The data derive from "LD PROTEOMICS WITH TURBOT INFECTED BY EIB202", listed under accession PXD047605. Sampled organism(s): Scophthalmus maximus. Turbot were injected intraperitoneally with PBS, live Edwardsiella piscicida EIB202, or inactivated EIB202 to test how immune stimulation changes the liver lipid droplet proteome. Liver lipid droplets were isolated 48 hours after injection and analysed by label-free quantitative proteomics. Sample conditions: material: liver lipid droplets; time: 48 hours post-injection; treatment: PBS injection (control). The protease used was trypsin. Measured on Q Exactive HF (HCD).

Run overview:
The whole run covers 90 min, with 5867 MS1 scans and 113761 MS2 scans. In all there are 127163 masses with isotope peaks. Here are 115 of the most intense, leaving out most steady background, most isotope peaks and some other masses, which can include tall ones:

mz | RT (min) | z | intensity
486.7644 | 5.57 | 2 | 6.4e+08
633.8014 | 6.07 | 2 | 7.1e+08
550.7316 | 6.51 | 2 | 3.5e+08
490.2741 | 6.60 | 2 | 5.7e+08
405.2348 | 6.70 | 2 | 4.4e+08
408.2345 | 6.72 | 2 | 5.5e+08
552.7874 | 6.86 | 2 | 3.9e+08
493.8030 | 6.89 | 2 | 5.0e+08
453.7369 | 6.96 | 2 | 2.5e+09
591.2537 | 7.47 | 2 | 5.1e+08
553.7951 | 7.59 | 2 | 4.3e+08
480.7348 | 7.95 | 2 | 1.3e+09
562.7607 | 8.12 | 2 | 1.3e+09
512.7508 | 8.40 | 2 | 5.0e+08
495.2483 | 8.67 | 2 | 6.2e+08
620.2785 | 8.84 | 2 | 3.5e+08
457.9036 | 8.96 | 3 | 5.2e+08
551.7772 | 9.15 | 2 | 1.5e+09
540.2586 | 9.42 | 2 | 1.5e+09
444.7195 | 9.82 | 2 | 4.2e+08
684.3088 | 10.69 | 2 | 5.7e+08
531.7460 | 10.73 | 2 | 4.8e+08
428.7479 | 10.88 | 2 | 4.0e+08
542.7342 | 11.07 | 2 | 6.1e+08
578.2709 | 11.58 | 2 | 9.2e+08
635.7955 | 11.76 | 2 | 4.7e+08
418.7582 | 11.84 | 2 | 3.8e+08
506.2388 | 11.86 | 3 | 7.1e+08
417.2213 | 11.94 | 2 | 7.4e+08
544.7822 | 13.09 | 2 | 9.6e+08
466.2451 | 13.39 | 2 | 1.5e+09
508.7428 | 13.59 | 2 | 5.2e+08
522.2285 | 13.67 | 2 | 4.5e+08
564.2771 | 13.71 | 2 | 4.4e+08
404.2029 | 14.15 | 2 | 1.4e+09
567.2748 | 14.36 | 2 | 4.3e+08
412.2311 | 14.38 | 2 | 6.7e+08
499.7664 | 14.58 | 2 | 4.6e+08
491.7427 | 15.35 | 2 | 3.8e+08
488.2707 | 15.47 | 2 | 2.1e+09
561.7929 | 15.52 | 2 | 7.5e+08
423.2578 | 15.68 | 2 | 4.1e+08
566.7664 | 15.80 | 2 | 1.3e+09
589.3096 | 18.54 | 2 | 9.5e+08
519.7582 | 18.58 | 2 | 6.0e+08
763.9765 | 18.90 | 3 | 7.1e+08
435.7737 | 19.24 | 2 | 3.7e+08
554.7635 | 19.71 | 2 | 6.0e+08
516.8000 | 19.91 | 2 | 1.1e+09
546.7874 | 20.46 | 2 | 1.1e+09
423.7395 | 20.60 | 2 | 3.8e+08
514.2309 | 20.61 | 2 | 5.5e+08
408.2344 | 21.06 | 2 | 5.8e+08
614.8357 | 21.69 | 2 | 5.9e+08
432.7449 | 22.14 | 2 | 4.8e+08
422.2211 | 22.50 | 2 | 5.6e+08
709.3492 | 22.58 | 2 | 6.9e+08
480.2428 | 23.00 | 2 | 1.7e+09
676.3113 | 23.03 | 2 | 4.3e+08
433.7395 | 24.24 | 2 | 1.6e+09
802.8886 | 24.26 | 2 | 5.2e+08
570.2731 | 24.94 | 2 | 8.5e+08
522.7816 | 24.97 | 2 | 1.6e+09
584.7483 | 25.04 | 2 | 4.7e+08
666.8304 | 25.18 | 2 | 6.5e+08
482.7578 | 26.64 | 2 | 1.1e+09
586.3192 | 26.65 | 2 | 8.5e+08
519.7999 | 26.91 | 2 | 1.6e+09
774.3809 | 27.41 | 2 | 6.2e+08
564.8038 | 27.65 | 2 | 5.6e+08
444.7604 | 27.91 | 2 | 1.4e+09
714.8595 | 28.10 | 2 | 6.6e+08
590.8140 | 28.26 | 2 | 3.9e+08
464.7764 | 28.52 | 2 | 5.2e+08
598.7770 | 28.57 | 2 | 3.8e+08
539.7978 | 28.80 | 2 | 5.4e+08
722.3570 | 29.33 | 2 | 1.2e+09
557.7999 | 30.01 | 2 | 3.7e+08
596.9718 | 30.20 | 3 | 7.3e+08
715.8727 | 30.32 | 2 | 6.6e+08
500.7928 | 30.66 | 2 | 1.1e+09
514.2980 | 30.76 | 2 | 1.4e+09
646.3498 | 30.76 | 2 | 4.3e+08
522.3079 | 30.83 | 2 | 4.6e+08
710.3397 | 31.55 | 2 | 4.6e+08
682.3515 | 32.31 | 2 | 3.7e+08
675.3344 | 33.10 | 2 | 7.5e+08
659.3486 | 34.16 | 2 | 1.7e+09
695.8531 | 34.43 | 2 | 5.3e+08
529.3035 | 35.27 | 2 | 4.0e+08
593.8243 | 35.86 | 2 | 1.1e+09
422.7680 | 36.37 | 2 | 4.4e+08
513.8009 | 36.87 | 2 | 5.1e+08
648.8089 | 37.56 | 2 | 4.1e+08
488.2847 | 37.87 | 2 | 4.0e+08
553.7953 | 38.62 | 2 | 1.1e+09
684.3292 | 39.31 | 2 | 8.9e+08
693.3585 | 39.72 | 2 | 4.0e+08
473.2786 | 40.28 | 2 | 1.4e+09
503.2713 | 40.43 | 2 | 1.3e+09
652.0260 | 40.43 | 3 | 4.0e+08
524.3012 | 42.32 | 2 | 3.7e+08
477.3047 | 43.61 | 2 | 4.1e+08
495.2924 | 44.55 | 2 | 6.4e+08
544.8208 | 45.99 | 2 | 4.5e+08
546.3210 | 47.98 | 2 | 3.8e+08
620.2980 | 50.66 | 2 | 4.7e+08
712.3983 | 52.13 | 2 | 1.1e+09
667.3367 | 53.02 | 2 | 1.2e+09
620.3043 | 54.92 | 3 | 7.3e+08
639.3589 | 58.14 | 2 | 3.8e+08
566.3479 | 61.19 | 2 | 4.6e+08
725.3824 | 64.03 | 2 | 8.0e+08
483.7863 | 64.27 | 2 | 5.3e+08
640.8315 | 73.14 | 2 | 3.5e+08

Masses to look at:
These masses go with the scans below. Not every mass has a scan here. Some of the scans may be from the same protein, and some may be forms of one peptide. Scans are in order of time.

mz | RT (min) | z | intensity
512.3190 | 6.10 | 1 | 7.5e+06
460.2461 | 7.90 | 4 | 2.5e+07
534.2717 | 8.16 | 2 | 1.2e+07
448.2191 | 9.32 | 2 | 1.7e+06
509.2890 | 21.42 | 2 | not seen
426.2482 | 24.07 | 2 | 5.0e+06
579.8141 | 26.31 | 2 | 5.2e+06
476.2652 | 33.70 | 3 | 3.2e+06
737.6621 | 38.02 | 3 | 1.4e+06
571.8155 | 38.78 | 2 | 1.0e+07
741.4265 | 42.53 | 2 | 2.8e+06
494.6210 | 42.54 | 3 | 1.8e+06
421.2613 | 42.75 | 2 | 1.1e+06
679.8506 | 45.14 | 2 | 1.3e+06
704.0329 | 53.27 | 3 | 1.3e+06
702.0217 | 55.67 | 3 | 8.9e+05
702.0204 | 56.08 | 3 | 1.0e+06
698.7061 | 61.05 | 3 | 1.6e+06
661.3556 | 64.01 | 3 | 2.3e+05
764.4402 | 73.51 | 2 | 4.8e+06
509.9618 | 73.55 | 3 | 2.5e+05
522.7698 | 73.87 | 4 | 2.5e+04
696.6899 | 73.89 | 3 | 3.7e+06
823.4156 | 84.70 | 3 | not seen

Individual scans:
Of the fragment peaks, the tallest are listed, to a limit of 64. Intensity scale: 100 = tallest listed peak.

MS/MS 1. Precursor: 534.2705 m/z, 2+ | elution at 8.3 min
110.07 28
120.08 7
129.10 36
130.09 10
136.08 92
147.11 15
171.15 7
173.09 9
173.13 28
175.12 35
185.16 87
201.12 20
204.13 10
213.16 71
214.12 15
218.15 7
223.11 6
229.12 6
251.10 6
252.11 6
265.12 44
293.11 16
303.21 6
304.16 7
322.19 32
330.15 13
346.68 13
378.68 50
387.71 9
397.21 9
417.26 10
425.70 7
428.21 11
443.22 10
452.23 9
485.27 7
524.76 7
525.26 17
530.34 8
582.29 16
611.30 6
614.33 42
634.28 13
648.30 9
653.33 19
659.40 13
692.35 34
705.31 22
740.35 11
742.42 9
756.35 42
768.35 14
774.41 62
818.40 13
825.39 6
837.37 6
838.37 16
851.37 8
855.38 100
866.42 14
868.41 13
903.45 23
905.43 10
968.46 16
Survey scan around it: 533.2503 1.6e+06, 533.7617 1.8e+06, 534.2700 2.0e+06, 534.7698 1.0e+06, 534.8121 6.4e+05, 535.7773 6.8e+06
Peak labels:
129.10	y1-H2O
130.09	y1-NH3
136.08	imm(Y)
147.11	y1
185.16	a2
213.16	b2
397.21	y3
525.26	y5
582.29	y6
653.33	y7
740.35	b9-H2O
768.35	y8
837.37	y9-H2O
838.37	y9-NH3
855.38	y9
968.46	y10
Best match: VLSDAGGASYK
Certainty: confident

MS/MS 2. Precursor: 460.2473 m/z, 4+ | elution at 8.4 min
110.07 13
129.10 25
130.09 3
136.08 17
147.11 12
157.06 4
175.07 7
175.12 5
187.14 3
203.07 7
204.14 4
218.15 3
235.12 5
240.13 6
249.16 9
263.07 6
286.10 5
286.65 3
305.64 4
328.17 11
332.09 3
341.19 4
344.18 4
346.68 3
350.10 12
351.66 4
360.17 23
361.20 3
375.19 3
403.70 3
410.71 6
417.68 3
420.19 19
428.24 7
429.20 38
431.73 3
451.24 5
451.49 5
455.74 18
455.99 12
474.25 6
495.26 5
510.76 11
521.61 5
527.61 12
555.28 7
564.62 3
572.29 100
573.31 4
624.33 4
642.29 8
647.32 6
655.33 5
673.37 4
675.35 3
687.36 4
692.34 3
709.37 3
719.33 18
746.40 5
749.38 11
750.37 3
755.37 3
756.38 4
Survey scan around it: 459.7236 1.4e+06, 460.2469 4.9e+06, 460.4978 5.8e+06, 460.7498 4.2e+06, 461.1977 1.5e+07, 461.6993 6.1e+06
Peak labels:
110.07	imm(H)
129.10	y1-H2O
130.09	y1-NH3
147.11	y1
204.14	y2
240.13	b2-H2O
341.19	y3
344.18	b6-H2O²⁺
346.68	y6²⁺
375.19	y7²⁺
431.73	y8²⁺
455.74	prec-H2O⁴⁺
455.99	prec-NH3⁴⁺
474.25	b4-H2O
495.26	y14³⁺
510.76	y10²⁺
527.61	y15³⁺
555.28	y5
564.62	b16³⁺
573.31	b5-H2O
624.33	y12²⁺
687.36	b6-H2O
692.34	y6
Best match: EKPHVNIGTIGHVDHGK
Certainty: confident

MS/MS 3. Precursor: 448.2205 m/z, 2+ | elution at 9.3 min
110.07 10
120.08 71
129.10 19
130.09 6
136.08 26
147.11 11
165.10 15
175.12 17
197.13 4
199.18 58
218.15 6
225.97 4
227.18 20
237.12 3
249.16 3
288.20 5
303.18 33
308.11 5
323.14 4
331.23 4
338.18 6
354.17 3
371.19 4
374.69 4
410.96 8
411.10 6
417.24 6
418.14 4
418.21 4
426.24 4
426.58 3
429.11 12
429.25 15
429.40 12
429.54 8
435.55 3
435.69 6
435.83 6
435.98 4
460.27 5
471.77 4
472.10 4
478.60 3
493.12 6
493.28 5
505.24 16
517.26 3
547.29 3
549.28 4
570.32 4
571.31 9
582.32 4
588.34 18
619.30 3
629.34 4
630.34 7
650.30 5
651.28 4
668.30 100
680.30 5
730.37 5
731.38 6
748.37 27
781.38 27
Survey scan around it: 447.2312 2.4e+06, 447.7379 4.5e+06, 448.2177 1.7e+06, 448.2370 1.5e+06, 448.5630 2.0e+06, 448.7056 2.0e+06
Peak labels:
120.08	imm(F)
129.10	y1-H2O
130.09	y1-NH3
147.11	y1
218.15	y2
308.11	b2
331.23	y3
371.19	internal QEL
374.69	y6²⁺
418.14	internal C[+57.0215]QE
460.27	y4
570.32	y5-H2O
571.31	y5-NH3
588.34	y5
748.37	y6
Best match: FC[+57.0215]QELAK
Certainty: confident

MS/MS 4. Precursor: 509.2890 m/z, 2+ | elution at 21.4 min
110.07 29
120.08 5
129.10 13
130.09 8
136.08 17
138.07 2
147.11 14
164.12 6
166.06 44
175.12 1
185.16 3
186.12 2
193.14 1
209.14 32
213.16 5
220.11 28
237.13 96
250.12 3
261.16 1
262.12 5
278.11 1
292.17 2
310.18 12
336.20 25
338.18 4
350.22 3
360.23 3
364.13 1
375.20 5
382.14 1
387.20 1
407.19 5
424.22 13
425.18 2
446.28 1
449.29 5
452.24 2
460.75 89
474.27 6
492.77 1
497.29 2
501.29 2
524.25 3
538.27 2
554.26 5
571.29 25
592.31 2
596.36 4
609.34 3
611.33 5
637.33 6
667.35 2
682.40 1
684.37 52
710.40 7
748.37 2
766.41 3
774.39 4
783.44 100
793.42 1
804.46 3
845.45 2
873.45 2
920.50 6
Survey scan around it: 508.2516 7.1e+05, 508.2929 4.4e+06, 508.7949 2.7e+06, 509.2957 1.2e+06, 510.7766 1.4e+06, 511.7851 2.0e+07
Peak labels: none made
Best match: unassigned
Seems to contain ions of: VHVIFNYK (2+, m/z 510.29): y1 147.11, b2 237.13, y2 310.18, b3 336.20, y3 424.22, b4 449.29, y4 571.29, b5 596.36, y5 684.37, b6 710.40, y6 783.44, y7 920.50

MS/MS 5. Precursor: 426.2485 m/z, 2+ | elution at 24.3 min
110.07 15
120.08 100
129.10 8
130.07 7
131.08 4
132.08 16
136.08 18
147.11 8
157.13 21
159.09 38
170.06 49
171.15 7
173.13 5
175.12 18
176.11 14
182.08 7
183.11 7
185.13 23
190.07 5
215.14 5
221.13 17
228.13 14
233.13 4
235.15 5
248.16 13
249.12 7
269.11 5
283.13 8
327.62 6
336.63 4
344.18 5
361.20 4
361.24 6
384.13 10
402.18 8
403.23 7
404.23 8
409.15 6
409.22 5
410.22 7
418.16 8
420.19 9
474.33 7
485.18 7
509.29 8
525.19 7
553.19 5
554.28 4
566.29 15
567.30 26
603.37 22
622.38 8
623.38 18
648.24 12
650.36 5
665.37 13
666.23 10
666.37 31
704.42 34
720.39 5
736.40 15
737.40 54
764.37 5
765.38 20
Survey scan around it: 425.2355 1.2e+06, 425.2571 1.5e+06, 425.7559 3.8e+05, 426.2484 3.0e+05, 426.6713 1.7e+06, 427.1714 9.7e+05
Peak labels:
120.08	imm(F)
129.10	y1-H2O
147.11	y1
221.13	a2
248.16	y2
249.12	b2
344.18	internal TEL
361.24	y3
474.33	y4
603.37	y5
704.42	y6
Best match: FTELLTK
Certainty: fairly confident

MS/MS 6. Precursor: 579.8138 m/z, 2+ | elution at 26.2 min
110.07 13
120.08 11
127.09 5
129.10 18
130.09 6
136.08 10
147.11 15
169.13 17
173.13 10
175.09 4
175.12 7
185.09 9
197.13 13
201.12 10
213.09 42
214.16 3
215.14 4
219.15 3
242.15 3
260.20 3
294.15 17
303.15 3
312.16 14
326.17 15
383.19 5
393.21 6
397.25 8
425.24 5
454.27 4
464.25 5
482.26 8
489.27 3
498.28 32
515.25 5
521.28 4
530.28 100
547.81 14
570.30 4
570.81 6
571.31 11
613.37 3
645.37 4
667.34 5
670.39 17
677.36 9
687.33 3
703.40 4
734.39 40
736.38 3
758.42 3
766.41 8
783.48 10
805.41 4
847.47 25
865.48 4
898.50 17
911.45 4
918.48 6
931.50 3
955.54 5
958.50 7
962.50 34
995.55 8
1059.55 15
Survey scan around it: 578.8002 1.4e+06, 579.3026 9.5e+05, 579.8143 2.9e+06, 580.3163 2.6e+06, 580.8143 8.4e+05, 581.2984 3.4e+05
Peak labels:
129.10	y1-H2O
130.09	y1-NH3
147.11	y1
169.13	a2
185.09	internal PD-CO
197.13	b2
213.09	internal PD
294.15	y2
312.16	b3
326.17	internal PDL
383.19	internal PDLG
393.21	y3
397.25	a4
425.24	b4
454.27	a5
464.25	y4
482.26	b5
498.28	y10-CH4SO²⁺
521.28	y10-H2O²⁺
530.28	y10²⁺
547.81	prec-CH4SO²⁺
570.81	prec-H2O²⁺
613.37	y6-CH4SO
670.39	y7-CH4SO
677.36	y6
734.39	y7
766.41	b8
783.48	y8-CH4SO
847.47	y8
865.48	b9
898.50	y9-CH4SO
962.50	y9
995.55	y10-CH4SO
1059.55	y10
Best match: VPDLGVNAVM[+15.9949]K
Certainty: confident

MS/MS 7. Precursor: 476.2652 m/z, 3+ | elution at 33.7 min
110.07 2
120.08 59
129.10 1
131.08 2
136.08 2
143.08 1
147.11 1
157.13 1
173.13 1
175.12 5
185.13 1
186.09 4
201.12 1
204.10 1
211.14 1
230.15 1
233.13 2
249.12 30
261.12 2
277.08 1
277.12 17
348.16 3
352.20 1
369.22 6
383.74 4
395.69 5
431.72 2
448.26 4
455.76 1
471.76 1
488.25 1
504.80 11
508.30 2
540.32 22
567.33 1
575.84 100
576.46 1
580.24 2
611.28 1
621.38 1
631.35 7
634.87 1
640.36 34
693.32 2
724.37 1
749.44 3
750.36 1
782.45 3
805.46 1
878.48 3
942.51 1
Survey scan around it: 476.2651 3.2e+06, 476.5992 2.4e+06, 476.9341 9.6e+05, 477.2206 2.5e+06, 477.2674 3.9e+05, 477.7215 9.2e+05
Peak labels:
120.08	imm(F)
143.08	internal AA
157.13	internal AL-CO
175.12	y1
185.13	internal AL
249.12	a2
277.12	b2
348.16	b3
352.20	y3-NH3
369.22	y3
383.74	y6²⁺
448.26	y7²⁺
504.80	y8²⁺
508.30	y4-NH3
540.32	y9²⁺
567.33	y10-NH3²⁺
575.84	y10²⁺
621.38	y5-NH3
631.35	y11-H2O²⁺
640.36	y11²⁺
749.44	y6-NH3
878.48	y7-NH3
Best match: FEAALEQLRPPR
Certainty: confident

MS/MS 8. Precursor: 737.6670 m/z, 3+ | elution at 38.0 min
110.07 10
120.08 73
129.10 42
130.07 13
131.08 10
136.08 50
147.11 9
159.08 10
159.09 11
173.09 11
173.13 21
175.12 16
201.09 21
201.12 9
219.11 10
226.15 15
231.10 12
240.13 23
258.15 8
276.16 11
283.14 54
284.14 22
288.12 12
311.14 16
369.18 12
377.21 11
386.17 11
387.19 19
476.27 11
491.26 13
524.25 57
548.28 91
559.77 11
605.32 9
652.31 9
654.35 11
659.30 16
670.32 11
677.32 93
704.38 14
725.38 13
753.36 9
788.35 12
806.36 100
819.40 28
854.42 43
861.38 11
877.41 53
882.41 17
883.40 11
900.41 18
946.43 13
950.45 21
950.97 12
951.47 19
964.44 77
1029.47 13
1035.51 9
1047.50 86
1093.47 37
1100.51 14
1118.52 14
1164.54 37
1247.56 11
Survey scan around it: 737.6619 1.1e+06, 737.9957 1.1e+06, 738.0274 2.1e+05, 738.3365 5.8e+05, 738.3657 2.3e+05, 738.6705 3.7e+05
Peak labels:
120.08	imm(F)
131.08	internal SA-CO
159.08	internal SA
159.09	imm(W)
173.09	internal AE-CO
175.12	y1
201.09	internal AE
219.11	internal FA
231.10	internal TE
240.13	b2-H2O
258.15	b2
276.16	y2
284.14	internal PW
288.12	internal AES
369.18	b3-H2O
377.21	y3
387.19	b3
491.26	y4
548.28	y5
559.77	b9²⁺
652.31	b5-H2O
670.32	b5
677.32	y6
753.36	b6-H2O
788.35	y7-H2O
806.36	y7
877.41	y8
882.41	b7-H2O
900.41	b7
946.43	y9-H2O
964.44	y9
1029.47	b8-H2O
1093.47	y10
1100.51	b9-H2O
1118.52	b9
1247.56	b10
Best match: EKEPWTEFAESAEEGNTTR
Certainty: confident
Apparently also in the isolation window: FYPKPTETAEPMDVESLEK (3+, m/z 737.69): y1 147.11, b2 311.14, y4 476.27, y5 605.32, y6 704.38, y7 819.40, y8 950.45, b9 1035.51, y9 1047.50

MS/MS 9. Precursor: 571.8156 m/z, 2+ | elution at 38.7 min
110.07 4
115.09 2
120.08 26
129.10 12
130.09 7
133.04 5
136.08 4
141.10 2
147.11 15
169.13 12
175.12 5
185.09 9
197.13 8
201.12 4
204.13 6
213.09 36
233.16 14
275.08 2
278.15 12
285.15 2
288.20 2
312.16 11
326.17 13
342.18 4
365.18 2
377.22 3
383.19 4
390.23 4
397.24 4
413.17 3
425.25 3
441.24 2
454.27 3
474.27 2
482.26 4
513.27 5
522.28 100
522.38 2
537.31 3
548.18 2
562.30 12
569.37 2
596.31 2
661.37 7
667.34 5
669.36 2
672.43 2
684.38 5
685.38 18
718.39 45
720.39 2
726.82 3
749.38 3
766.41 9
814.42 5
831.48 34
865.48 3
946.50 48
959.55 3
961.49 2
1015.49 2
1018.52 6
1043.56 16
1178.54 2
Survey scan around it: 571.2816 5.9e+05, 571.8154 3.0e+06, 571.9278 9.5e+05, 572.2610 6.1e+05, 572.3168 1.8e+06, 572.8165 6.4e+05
Relative to scan 6, this peptide measures about 16.00 Da lighter. Recurring here: that scan's b2, b3, b5, b8, b9 and y1. Shifted by that mass: that scan's y2 to 278.15, y3 to 377.22, y6 to 661.37, y7 to 718.39, y8 to 831.48.
Peak labels:
129.10	y1-H2O
130.09	y1-NH3
147.11	y1
169.13	a2
185.09	internal PD-CO
197.13	b2
213.09	internal PD
278.15	y2
285.15	internal VNA
312.16	b3
326.17	internal PDL
342.18	internal GVNA
377.22	y3
383.19	internal PDLG
454.27	a5
482.26	b5
513.27	y10-H2O²⁺
522.28	y10²⁺
562.30	y5
596.31	internal PDLGVN
661.37	y6
718.39	y7
749.38	b8-NH3
766.41	b8
831.48	y8
865.48	b9
946.50	y9
1043.56	y10
Best match: VPDLGVNAVMK
Certainty: confident
Apparently also in the isolation window: FIGGC[+57.0215]C[+57.0215]GFEPYHIR (3+, m/z 571.59): y1 175.12, y2 288.20, y5 685.38, y6 814.42, y7 961.49, y8 1018.52, y9 1178.54

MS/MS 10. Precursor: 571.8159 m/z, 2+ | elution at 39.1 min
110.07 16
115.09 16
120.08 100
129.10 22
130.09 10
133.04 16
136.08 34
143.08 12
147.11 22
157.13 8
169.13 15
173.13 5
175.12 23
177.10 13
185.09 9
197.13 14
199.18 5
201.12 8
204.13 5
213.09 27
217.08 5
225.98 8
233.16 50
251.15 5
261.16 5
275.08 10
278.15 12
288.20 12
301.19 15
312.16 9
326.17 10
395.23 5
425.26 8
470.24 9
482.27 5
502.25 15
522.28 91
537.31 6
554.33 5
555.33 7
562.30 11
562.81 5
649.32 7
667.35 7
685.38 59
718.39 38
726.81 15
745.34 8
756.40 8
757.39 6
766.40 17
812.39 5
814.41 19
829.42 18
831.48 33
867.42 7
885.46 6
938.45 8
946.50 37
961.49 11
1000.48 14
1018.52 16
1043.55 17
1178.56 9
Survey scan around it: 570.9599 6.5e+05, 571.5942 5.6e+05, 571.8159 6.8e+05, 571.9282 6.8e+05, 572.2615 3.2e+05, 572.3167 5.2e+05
Same precursor as scan 9 and at about the same time. Shared peaks include scan 9's y1, y2, y5, y7, y8, y9, y10 and y10²⁺.
Peak labels:
129.10	y1-H2O
130.09	y1-NH3
147.11	y1
169.13	a2
197.13	b2
278.15	y2
312.16	b3
326.17	internal PDL
482.27	b5
522.28	y10²⁺
562.30	y5
562.81	prec-H2O²⁺
718.39	y7
766.40	b8
831.48	y8
946.50	y9
1043.55	y10
Best match: VPDLGVNAVMK
Certainty: confident

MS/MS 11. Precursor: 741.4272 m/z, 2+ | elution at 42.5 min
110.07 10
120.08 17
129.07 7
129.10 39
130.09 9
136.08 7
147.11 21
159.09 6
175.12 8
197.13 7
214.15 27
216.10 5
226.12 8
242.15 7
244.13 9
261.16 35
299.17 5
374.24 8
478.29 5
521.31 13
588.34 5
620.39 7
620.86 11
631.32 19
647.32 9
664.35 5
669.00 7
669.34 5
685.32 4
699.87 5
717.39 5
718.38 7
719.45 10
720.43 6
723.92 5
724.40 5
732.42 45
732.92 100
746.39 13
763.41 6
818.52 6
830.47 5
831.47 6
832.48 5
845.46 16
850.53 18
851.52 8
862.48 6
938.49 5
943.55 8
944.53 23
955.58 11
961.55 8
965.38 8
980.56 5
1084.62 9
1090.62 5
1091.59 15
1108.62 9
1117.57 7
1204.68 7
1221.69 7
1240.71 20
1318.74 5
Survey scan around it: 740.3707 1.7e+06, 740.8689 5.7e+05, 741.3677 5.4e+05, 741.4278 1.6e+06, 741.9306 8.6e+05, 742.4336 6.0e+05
Peak labels:
110.07	imm(H)
120.08	imm(F)
129.10	y1-H2O
130.09	y1-NH3
147.11	y1
214.15	a2
242.15	b2
244.13	y2-NH3
261.16	y2
299.17	b3
374.24	y3
478.29	y8²⁺
521.31	y4
620.39	y5
620.86	y11²⁺
647.32	b6-NH3
664.35	b6
719.45	y6
732.42	prec-H2O²⁺
732.92	prec-NH3²⁺
746.39	b7-NH3
763.41	b7
818.52	y7
845.46	b8-NH3
862.48	b8
943.55	b9-H2O
944.53	b9-NH3
955.58	y8
961.55	b9
1084.62	y9
1090.62	b10-H2O
1091.59	b10-NH3
1108.62	b10
1204.68	b11-NH3
1221.69	b11
1240.71	y11
1318.74	b12-NH3
Best match: QIGVEHVVVFINK
Certainty: confident

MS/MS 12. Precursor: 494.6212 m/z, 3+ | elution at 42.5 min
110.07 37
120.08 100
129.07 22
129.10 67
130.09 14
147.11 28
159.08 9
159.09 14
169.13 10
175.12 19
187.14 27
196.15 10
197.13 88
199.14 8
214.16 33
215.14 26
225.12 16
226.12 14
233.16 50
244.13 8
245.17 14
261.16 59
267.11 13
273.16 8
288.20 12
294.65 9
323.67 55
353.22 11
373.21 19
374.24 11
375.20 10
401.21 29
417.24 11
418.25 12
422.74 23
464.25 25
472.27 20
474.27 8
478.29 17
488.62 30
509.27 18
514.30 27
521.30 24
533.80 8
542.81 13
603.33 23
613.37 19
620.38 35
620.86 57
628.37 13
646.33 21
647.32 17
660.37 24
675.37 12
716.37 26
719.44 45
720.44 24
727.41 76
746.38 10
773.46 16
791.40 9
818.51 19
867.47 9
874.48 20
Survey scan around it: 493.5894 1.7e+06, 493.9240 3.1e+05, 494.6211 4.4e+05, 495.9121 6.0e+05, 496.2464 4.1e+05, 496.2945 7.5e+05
The same neutral mass as scan 11, at another charge and at about the same time. Recurring here: that scan's y2, y3, y4, y5, y6, y7, y8²⁺ and y11²⁺.
Peak labels:
110.07	imm(H)
120.08	imm(F)
129.10	y1-H2O
130.09	y1-NH3
147.11	y1
199.14	internal VV
214.16	a2
225.12	b2-NH3
244.13	y2-NH3
261.16	y2
267.11	internal EH
323.67	b6-H2O²⁺
373.21	b7-H2O²⁺
374.24	y3
422.74	b8-H2O²⁺
472.27	b9-H2O²⁺
478.29	y8²⁺
488.62	prec-H2O³⁺
509.27	b5-H2O
521.30	y4
533.80	y9-H2O²⁺
542.81	y9²⁺
620.38	y5
620.86	y11²⁺
646.33	b6-H2O
647.32	b6-NH3
719.44	y6
746.38	b7-NH3
818.51	y7
Best match: QIGVEHVVVFINK
Certainty: confident
Apparently also in the isolation window: LFNVLPER (2+, m/z 494.29): y1 175.12, b3 375.20, b4 474.27, y5 613.37, y6 727.41, y7 874.48

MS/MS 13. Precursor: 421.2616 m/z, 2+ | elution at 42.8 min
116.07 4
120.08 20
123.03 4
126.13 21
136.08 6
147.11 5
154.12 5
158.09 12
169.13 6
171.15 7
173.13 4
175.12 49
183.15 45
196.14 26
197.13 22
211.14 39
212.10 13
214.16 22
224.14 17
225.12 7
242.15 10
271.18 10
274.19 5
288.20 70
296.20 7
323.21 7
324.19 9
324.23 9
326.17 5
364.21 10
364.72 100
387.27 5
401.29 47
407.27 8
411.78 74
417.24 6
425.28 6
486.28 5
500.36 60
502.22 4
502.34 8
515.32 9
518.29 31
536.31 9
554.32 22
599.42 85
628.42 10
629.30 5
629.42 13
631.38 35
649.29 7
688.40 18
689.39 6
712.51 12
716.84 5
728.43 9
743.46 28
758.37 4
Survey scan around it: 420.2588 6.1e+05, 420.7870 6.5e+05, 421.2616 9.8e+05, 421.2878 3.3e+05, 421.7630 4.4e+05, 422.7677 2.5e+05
Peak labels:
158.09	y1-NH3
175.12	y1
183.15	a2
211.14	b2
271.18	y2-NH3
288.20	y2
324.23	b3
364.72	y6²⁺
407.27	b4-H2O
417.24	y3
425.28	b4
518.29	y4
536.31	b5-H2O
554.32	b5
631.38	y5
728.43	y6
Best match: IPITELR
Certainty: confident

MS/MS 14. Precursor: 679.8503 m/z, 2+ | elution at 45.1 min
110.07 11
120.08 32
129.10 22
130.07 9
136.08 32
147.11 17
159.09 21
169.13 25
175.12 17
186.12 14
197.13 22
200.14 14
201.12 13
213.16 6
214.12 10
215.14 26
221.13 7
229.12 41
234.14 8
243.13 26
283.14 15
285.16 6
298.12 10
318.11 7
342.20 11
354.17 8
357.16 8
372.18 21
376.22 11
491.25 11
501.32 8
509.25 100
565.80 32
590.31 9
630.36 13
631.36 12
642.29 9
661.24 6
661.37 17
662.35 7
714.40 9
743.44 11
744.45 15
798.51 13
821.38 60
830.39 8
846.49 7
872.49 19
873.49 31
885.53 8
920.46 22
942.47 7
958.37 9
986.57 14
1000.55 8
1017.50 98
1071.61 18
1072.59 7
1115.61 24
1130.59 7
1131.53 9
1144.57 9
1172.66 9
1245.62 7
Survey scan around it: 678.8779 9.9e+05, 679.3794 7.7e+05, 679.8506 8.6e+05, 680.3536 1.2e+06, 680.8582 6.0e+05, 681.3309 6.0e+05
Peak labels:
129.10	y1-H2O
147.11	y1
201.12	a2
229.12	b2
234.14	y2
342.20	b3
357.16	internal PVC[+57.0215]
376.22	y4
491.25	y5
509.25	y10²⁺
565.80	y11²⁺
590.31	y6
642.29	internal PVC[+57.0215]AVD
821.38	y8
920.46	y9
1017.50	y10
1130.59	y11
1245.62	y12
Best match: LDLPVC[+57.0215]AVDAASK
Certainty: confident
Apparently also in the isolation window: LEEIEIEVVQR (2+, m/z 678.87): y1 175.12, b2 243.13, b3 372.18, y5 630.36, y6 743.44, y7 872.49

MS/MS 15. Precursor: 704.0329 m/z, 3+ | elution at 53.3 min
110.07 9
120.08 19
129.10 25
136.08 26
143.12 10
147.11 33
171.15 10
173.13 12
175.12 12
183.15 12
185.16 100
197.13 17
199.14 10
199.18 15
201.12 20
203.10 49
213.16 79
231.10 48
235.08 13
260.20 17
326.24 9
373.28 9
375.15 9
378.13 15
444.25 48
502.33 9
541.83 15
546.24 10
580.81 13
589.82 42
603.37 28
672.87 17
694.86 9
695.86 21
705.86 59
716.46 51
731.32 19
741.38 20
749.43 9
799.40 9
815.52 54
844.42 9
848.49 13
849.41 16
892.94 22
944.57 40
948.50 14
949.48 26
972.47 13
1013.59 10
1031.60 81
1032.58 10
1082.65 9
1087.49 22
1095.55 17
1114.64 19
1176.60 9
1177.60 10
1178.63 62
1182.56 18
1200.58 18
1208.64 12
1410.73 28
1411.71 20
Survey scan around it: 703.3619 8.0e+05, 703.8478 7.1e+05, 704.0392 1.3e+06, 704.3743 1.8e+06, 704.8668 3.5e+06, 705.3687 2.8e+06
Peak labels:
110.07	imm(H)
175.12	y1
185.16	a2
213.16	b2
326.24	b3
375.15	internal STDA
546.24	y4
705.86	y12²⁺
731.32	y6
741.38	y13²⁺
844.42	y7
849.41	y15²⁺
892.94	y16²⁺
949.48	y17²⁺
972.47	y8
1087.49	y9
1182.56	y10-H2O
1200.58	y10
1410.73	y12
Best match: IVLSTDAPILDQINAM[+15.9949]HSR
Certainty: fairly confident
Apparently also in the isolation window: TEM[+15.9949]SEVLTEILK (2+, m/z 704.87): y1 147.11, b2 231.10, y2 260.20, y3 373.28, b3 378.13, y4 502.33, y5 603.37, y6 716.46, y7 815.52, y8 944.57, y9 1031.60, y10 1178.63

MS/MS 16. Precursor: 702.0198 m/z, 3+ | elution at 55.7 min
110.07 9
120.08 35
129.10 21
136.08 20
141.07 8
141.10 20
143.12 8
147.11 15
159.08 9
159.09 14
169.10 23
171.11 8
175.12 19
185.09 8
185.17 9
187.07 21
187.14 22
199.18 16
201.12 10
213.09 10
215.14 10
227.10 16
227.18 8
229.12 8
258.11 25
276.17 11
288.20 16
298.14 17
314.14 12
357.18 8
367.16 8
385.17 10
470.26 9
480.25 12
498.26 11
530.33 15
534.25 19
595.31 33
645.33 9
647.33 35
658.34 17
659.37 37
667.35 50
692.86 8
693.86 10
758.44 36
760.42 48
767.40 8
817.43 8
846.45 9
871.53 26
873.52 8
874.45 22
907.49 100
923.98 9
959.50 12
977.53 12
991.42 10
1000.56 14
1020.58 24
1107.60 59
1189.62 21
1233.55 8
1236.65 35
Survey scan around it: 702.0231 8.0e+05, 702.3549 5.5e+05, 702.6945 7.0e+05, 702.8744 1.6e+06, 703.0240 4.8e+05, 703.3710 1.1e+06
Peak labels:
159.08	a2
175.12	y1
187.07	b2
258.11	b3
288.20	y2
357.18	b4
530.33	y4
659.37	y5
758.44	y6
871.53	y7
874.45	y14²⁺
923.98	y15²⁺
959.50	y16²⁺
991.42	b9
1000.56	y8
1233.55	b11
Best match: ADAVDDKEM[+15.9949]LELVELEIR
Certainty: confident
Apparently also in the isolation window: APESLFLLEETR (2+, m/z 702.88): b2 169.10, y2 276.17, b3 298.14, b4 385.17, b5 498.26, y4 534.25, b6 645.33, y5 647.33, y6 760.42, y7 907.49, y8 1020.58, y9 1107.60, y10 1236.65

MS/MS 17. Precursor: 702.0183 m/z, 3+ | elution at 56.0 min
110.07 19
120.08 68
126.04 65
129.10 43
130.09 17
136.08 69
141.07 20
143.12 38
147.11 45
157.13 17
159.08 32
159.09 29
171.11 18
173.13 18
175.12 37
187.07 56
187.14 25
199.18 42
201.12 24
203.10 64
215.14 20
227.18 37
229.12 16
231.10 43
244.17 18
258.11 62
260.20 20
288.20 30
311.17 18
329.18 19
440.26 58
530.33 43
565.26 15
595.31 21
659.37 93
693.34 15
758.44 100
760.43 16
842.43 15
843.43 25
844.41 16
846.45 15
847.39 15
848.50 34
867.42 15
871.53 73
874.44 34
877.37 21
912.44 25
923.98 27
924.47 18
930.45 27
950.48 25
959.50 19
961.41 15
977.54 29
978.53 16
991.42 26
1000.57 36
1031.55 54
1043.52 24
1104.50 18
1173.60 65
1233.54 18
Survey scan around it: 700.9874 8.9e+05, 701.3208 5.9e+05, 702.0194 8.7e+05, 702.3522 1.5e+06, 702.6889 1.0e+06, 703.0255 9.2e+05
Same precursor as scan 16 and at about the same time. Recurring here: scan 16's y4, y5, y6, y7, y8, y14²⁺, y15²⁺ and y16²⁺.
Peak labels:
159.08	a2
175.12	y1
187.07	b2
258.11	b3
288.20	y2
530.33	y4
659.37	y5
758.44	y6
844.41	b15²⁺
871.53	y7
874.44	y14²⁺
923.98	y15²⁺
950.48	y16-H2O²⁺
959.50	y16²⁺
991.42	b9
1000.57	y8
1104.50	b10
1233.54	b11
Best match: ADAVDDKEM[+15.9949]LELVELEIR
Certainty: confident

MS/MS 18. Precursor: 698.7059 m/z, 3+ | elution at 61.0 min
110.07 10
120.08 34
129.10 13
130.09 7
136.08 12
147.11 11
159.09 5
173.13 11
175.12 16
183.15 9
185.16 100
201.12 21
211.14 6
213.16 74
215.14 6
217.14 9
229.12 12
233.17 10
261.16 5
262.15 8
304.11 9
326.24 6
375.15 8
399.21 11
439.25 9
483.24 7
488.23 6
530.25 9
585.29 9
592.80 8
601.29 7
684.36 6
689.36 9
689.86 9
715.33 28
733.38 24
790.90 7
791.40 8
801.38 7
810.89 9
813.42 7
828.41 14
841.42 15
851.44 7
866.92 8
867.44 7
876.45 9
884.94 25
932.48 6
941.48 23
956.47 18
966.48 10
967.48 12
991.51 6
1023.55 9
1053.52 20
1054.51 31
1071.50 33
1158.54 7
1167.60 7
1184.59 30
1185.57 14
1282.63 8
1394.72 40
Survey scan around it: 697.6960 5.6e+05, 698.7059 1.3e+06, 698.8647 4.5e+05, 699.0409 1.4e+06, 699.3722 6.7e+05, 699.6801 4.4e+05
Against scan 15, the neutral mass is about 15.98 Da lighter. Shared peaks include scan 15's b2, b3 and y1. Moved by the same mass: that scan's y4 to 530.25, y6 to 715.33, y8 to 956.47, y9 to 1071.50, y10 to 1184.59.
Peak labels:
110.07	imm(H)
173.13	internal LS-CO
175.12	y1
183.15	internal PI-CO
185.16	a2
201.12	internal LS
211.14	internal PI
213.16	b2
229.12	internal LD
262.15	y2
304.11	internal STD
326.24	b3
375.15	internal STDA
399.21	y3
439.25	internal PILD
530.25	y4
592.80	y10²⁺
601.29	y5
689.36	y12-NH3²⁺
689.86	y12-NH3²⁺+i
715.33	y6
733.38	y13²⁺
790.90	y14²⁺
791.40	y14²⁺+i
828.41	y7
841.42	y15²⁺
884.94	y16²⁺
932.48	y17-H2O²⁺
941.48	y17²⁺
956.47	y8
1071.50	y9
1184.59	y10
1394.72	y12
Best match: IVLSTDAPILDQINAMHSR
Certainty: confident

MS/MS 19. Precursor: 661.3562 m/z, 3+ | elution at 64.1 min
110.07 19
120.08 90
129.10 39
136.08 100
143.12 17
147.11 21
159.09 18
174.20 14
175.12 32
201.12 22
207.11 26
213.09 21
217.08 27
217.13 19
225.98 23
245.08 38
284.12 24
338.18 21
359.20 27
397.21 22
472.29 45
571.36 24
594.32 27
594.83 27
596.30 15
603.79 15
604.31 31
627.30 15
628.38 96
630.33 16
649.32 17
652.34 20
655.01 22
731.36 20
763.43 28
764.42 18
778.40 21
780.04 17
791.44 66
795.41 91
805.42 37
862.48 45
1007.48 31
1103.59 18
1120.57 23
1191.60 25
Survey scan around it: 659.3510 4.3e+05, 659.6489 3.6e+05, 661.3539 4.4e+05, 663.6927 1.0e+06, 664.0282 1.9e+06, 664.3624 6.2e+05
Peak labels: none made
Best match: none found

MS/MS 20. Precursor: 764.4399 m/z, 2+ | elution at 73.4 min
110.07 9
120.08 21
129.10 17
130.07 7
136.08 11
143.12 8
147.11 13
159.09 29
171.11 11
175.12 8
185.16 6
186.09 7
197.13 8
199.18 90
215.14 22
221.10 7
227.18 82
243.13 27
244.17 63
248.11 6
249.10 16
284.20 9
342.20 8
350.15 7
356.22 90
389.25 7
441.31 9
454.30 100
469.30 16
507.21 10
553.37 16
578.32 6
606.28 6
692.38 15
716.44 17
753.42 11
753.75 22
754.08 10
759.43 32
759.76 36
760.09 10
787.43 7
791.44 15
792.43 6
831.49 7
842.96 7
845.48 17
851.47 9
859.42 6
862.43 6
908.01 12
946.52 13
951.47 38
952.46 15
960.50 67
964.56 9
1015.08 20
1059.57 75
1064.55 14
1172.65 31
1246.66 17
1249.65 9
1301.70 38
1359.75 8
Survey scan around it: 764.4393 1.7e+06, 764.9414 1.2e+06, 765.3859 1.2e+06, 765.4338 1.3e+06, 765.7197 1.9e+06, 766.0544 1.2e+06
Peak labels:
129.10	y1-H2O
136.08	imm(Y)
147.11	y1
197.13	internal VP
199.18	a2
215.14	internal LE-CO
227.18	b2
243.13	internal LE
244.17	y2
342.20	internal EIV
356.22	b3
441.31	a4
454.30	y4
469.30	b4
507.21	internal VDEY
553.37	y5
578.32	y10-NH3²⁺
716.44	y6
845.48	y7
960.50	y8
1059.57	y9
1172.65	y10
1301.70	y11
Best match: LLEIVDEYVPLPK
Certainty: confident
Apparently also in the isolation window: QHTLLQTLLGDKDTLIDTLR (3+, m/z 765.43): y1 175.12, y3 389.25, y7 831.49, y8 946.52, y11 1246.66, y12 1359.75

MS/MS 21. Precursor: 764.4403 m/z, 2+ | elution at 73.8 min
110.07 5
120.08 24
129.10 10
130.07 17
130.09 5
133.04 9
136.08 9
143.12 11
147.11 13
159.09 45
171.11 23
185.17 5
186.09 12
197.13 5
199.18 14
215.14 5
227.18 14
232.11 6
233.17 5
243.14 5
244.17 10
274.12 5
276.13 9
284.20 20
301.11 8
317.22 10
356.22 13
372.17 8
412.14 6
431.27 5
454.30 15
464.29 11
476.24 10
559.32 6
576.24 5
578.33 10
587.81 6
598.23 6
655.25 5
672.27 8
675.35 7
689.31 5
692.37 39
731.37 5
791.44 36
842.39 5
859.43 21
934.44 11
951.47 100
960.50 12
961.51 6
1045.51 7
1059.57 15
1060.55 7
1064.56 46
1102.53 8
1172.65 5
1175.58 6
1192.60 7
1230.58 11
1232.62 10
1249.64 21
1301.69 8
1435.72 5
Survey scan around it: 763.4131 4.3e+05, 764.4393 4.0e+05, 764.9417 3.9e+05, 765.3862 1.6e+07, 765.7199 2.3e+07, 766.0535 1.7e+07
The same precursor as scan 20 and at about the same time. Shared peaks include scan 20's b3, y1, y2, y4, y8, y9, y10 and y11.
Peak labels:
129.10	y1-H2O
130.09	y1-NH3
136.08	imm(Y)
147.11	y1
199.18	a2
227.18	b2
244.17	y2
356.22	b3
454.30	y4
960.50	y8
1059.57	y9
1172.65	y10
1301.69	y11
Best match: LLEIVDEYVPLPK
Certainty: confident

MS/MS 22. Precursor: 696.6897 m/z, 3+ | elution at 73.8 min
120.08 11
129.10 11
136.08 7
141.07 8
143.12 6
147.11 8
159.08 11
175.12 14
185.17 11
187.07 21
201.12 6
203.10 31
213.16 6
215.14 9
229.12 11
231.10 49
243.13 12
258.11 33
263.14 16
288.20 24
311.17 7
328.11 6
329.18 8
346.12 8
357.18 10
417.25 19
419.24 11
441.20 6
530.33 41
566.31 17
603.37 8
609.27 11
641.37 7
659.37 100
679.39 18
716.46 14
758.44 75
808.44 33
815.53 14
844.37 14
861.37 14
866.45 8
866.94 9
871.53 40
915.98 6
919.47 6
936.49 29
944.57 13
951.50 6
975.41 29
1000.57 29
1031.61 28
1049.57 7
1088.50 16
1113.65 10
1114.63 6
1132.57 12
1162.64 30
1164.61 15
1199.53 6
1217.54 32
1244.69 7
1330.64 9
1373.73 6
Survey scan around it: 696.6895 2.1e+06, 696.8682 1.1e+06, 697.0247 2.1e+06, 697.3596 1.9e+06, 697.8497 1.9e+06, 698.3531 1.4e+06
Compared with scan 17, this peptide measures about 15.99 Da lighter. The peaks in common include scan 17's b3, y1, y2, y4, y5, y6, y7 and y8. Shifted by that mass, divided by the ion's charge: scan 17's b9 to 975.41, b10 to 1088.50, b11 to 1217.54, y14²⁺ to 866.45, y15²⁺ to 915.98.
Peak labels:
159.08	a2
175.12	y1
185.17	internal LV-CO
187.07	b2
201.12	internal VE-CO
213.16	internal LV
215.14	internal LE-CO
229.12	internal VE
243.13	internal LE
258.11	b3
288.20	y2
329.18	a4
357.18	b4
417.25	y3
530.33	y4
609.27	b11²⁺
641.37	y5-H2O
659.37	y5
758.44	y6
844.37	b8
866.45	y14²⁺
871.53	y7
915.98	y15²⁺
951.50	y16²⁺
975.41	b9
1000.57	y8
1088.50	b10
1113.65	y9
1199.53	b11-H2O
1217.54	b11
1244.69	y10
1373.73	y11
Best match: ADAVDDKEMLELVELEIR
Certainty: confident

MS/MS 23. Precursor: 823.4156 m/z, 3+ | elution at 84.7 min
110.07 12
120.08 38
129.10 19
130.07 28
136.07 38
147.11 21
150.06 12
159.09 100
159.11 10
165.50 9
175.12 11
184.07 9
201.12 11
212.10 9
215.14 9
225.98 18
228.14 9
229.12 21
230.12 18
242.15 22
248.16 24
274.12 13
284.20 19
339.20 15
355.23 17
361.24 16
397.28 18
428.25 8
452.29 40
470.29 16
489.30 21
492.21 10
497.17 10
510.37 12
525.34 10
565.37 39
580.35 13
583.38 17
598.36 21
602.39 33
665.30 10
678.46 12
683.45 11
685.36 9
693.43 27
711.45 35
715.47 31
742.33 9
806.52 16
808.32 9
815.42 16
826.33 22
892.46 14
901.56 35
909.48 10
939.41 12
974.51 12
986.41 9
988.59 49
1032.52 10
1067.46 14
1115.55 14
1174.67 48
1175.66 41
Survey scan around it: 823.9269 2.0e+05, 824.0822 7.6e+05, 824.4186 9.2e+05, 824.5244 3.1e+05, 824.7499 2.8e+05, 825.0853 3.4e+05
Peak labels: none made
Best match: none found

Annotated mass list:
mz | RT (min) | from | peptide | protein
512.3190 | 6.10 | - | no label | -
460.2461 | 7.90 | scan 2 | EKPHVNIGTIGHVDHGK | Elongation factor Tu (A0A6A4SIZ6)
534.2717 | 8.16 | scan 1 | VLSDAGGASYK | Elongation factor Tu (A0A6A4SIZ6)
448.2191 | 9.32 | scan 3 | FC[+57.0215]QELAK | Beta-ureidopropionase (A0A6A4SLX0)
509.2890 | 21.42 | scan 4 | no label | -
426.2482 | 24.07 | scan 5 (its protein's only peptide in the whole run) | FTELLTK | Putative calcium and integrin-binding protein 1 isoform 2 (A0A2U9BWR4) (rests on one peptide)
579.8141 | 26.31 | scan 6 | VPDLGVNAVM[+15.9949]K | Elongation factor Tu (A0A6A4SIZ6)
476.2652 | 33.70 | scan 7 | FEAALEQLRPPR | Beta-ureidopropionase (A0A6A4SLX0)
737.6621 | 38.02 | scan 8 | EKEPWTEFAESAEEGNTTR | Beta-ureidopropionase (A0A6A4SLX0)
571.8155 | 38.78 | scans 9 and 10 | VPDLGVNAVMK | Elongation factor Tu (A0A6A4SIZ6)
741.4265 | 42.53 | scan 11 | QIGVEHVVVFINK | Elongation factor Tu (A0A6A4SIZ6)
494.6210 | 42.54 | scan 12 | QIGVEHVVVFINK | Elongation factor Tu (A0A6A4SIZ6)
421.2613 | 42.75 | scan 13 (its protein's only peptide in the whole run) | IPITELR | LRRC8A (rests on one peptide)
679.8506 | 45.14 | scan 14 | LDLPVC[+57.0215]AVDAASK | Beta-ureidopropionase (A0A6A4SLX0)
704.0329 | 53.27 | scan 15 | IVLSTDAPILDQINAM[+15.9949]HSR | Beta-ureidopropionase (A0A6A4SLX0)
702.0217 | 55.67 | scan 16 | ADAVDDKEM[+15.9949]LELVELEIR | Elongation factor Tu (A0A6A4SIZ6)
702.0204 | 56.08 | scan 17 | ADAVDDKEM[+15.9949]LELVELEIR | Elongation factor Tu (A0A6A4SIZ6)
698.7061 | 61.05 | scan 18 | IVLSTDAPILDQINAMHSR | Beta-ureidopropionase (A0A6A4SLX0)
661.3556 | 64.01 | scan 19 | no label | -
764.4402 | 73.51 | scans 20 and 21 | LLEIVDEYVPLPK | Elongation factor Tu (A0A6A4SIZ6)
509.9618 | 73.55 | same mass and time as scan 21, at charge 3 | LLEIVDEYVPLPK | Elongation factor Tu (A0A6A4SIZ6)
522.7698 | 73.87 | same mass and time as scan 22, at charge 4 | ADAVDDKEMLELVELEIR | Elongation factor Tu (A0A6A4SIZ6)
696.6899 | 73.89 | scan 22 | ADAVDDKEMLELVELEIR | Elongation factor Tu (A0A6A4SIZ6)
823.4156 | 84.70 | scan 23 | no label | -

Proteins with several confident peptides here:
- Scans 1, 2, 6, 9, 10, 11, 12, 16, 17, 20, 21 and 22: 6 peptides of Elongation factor Tu (F2P81_014855, A0A6A4SIZ6). These scans cover residues 97-113, 123-133, 213-243 and 271-294 of its 494 residues.
- Scans 3, 7, 8, 14, 15 and 18: 5 peptides of Beta-ureidopropionase (F2P81_013655, A0A6A4SLX0). These scans cover residues 72-84, 94-105, 116-134 and 166-191 of its 418 residues.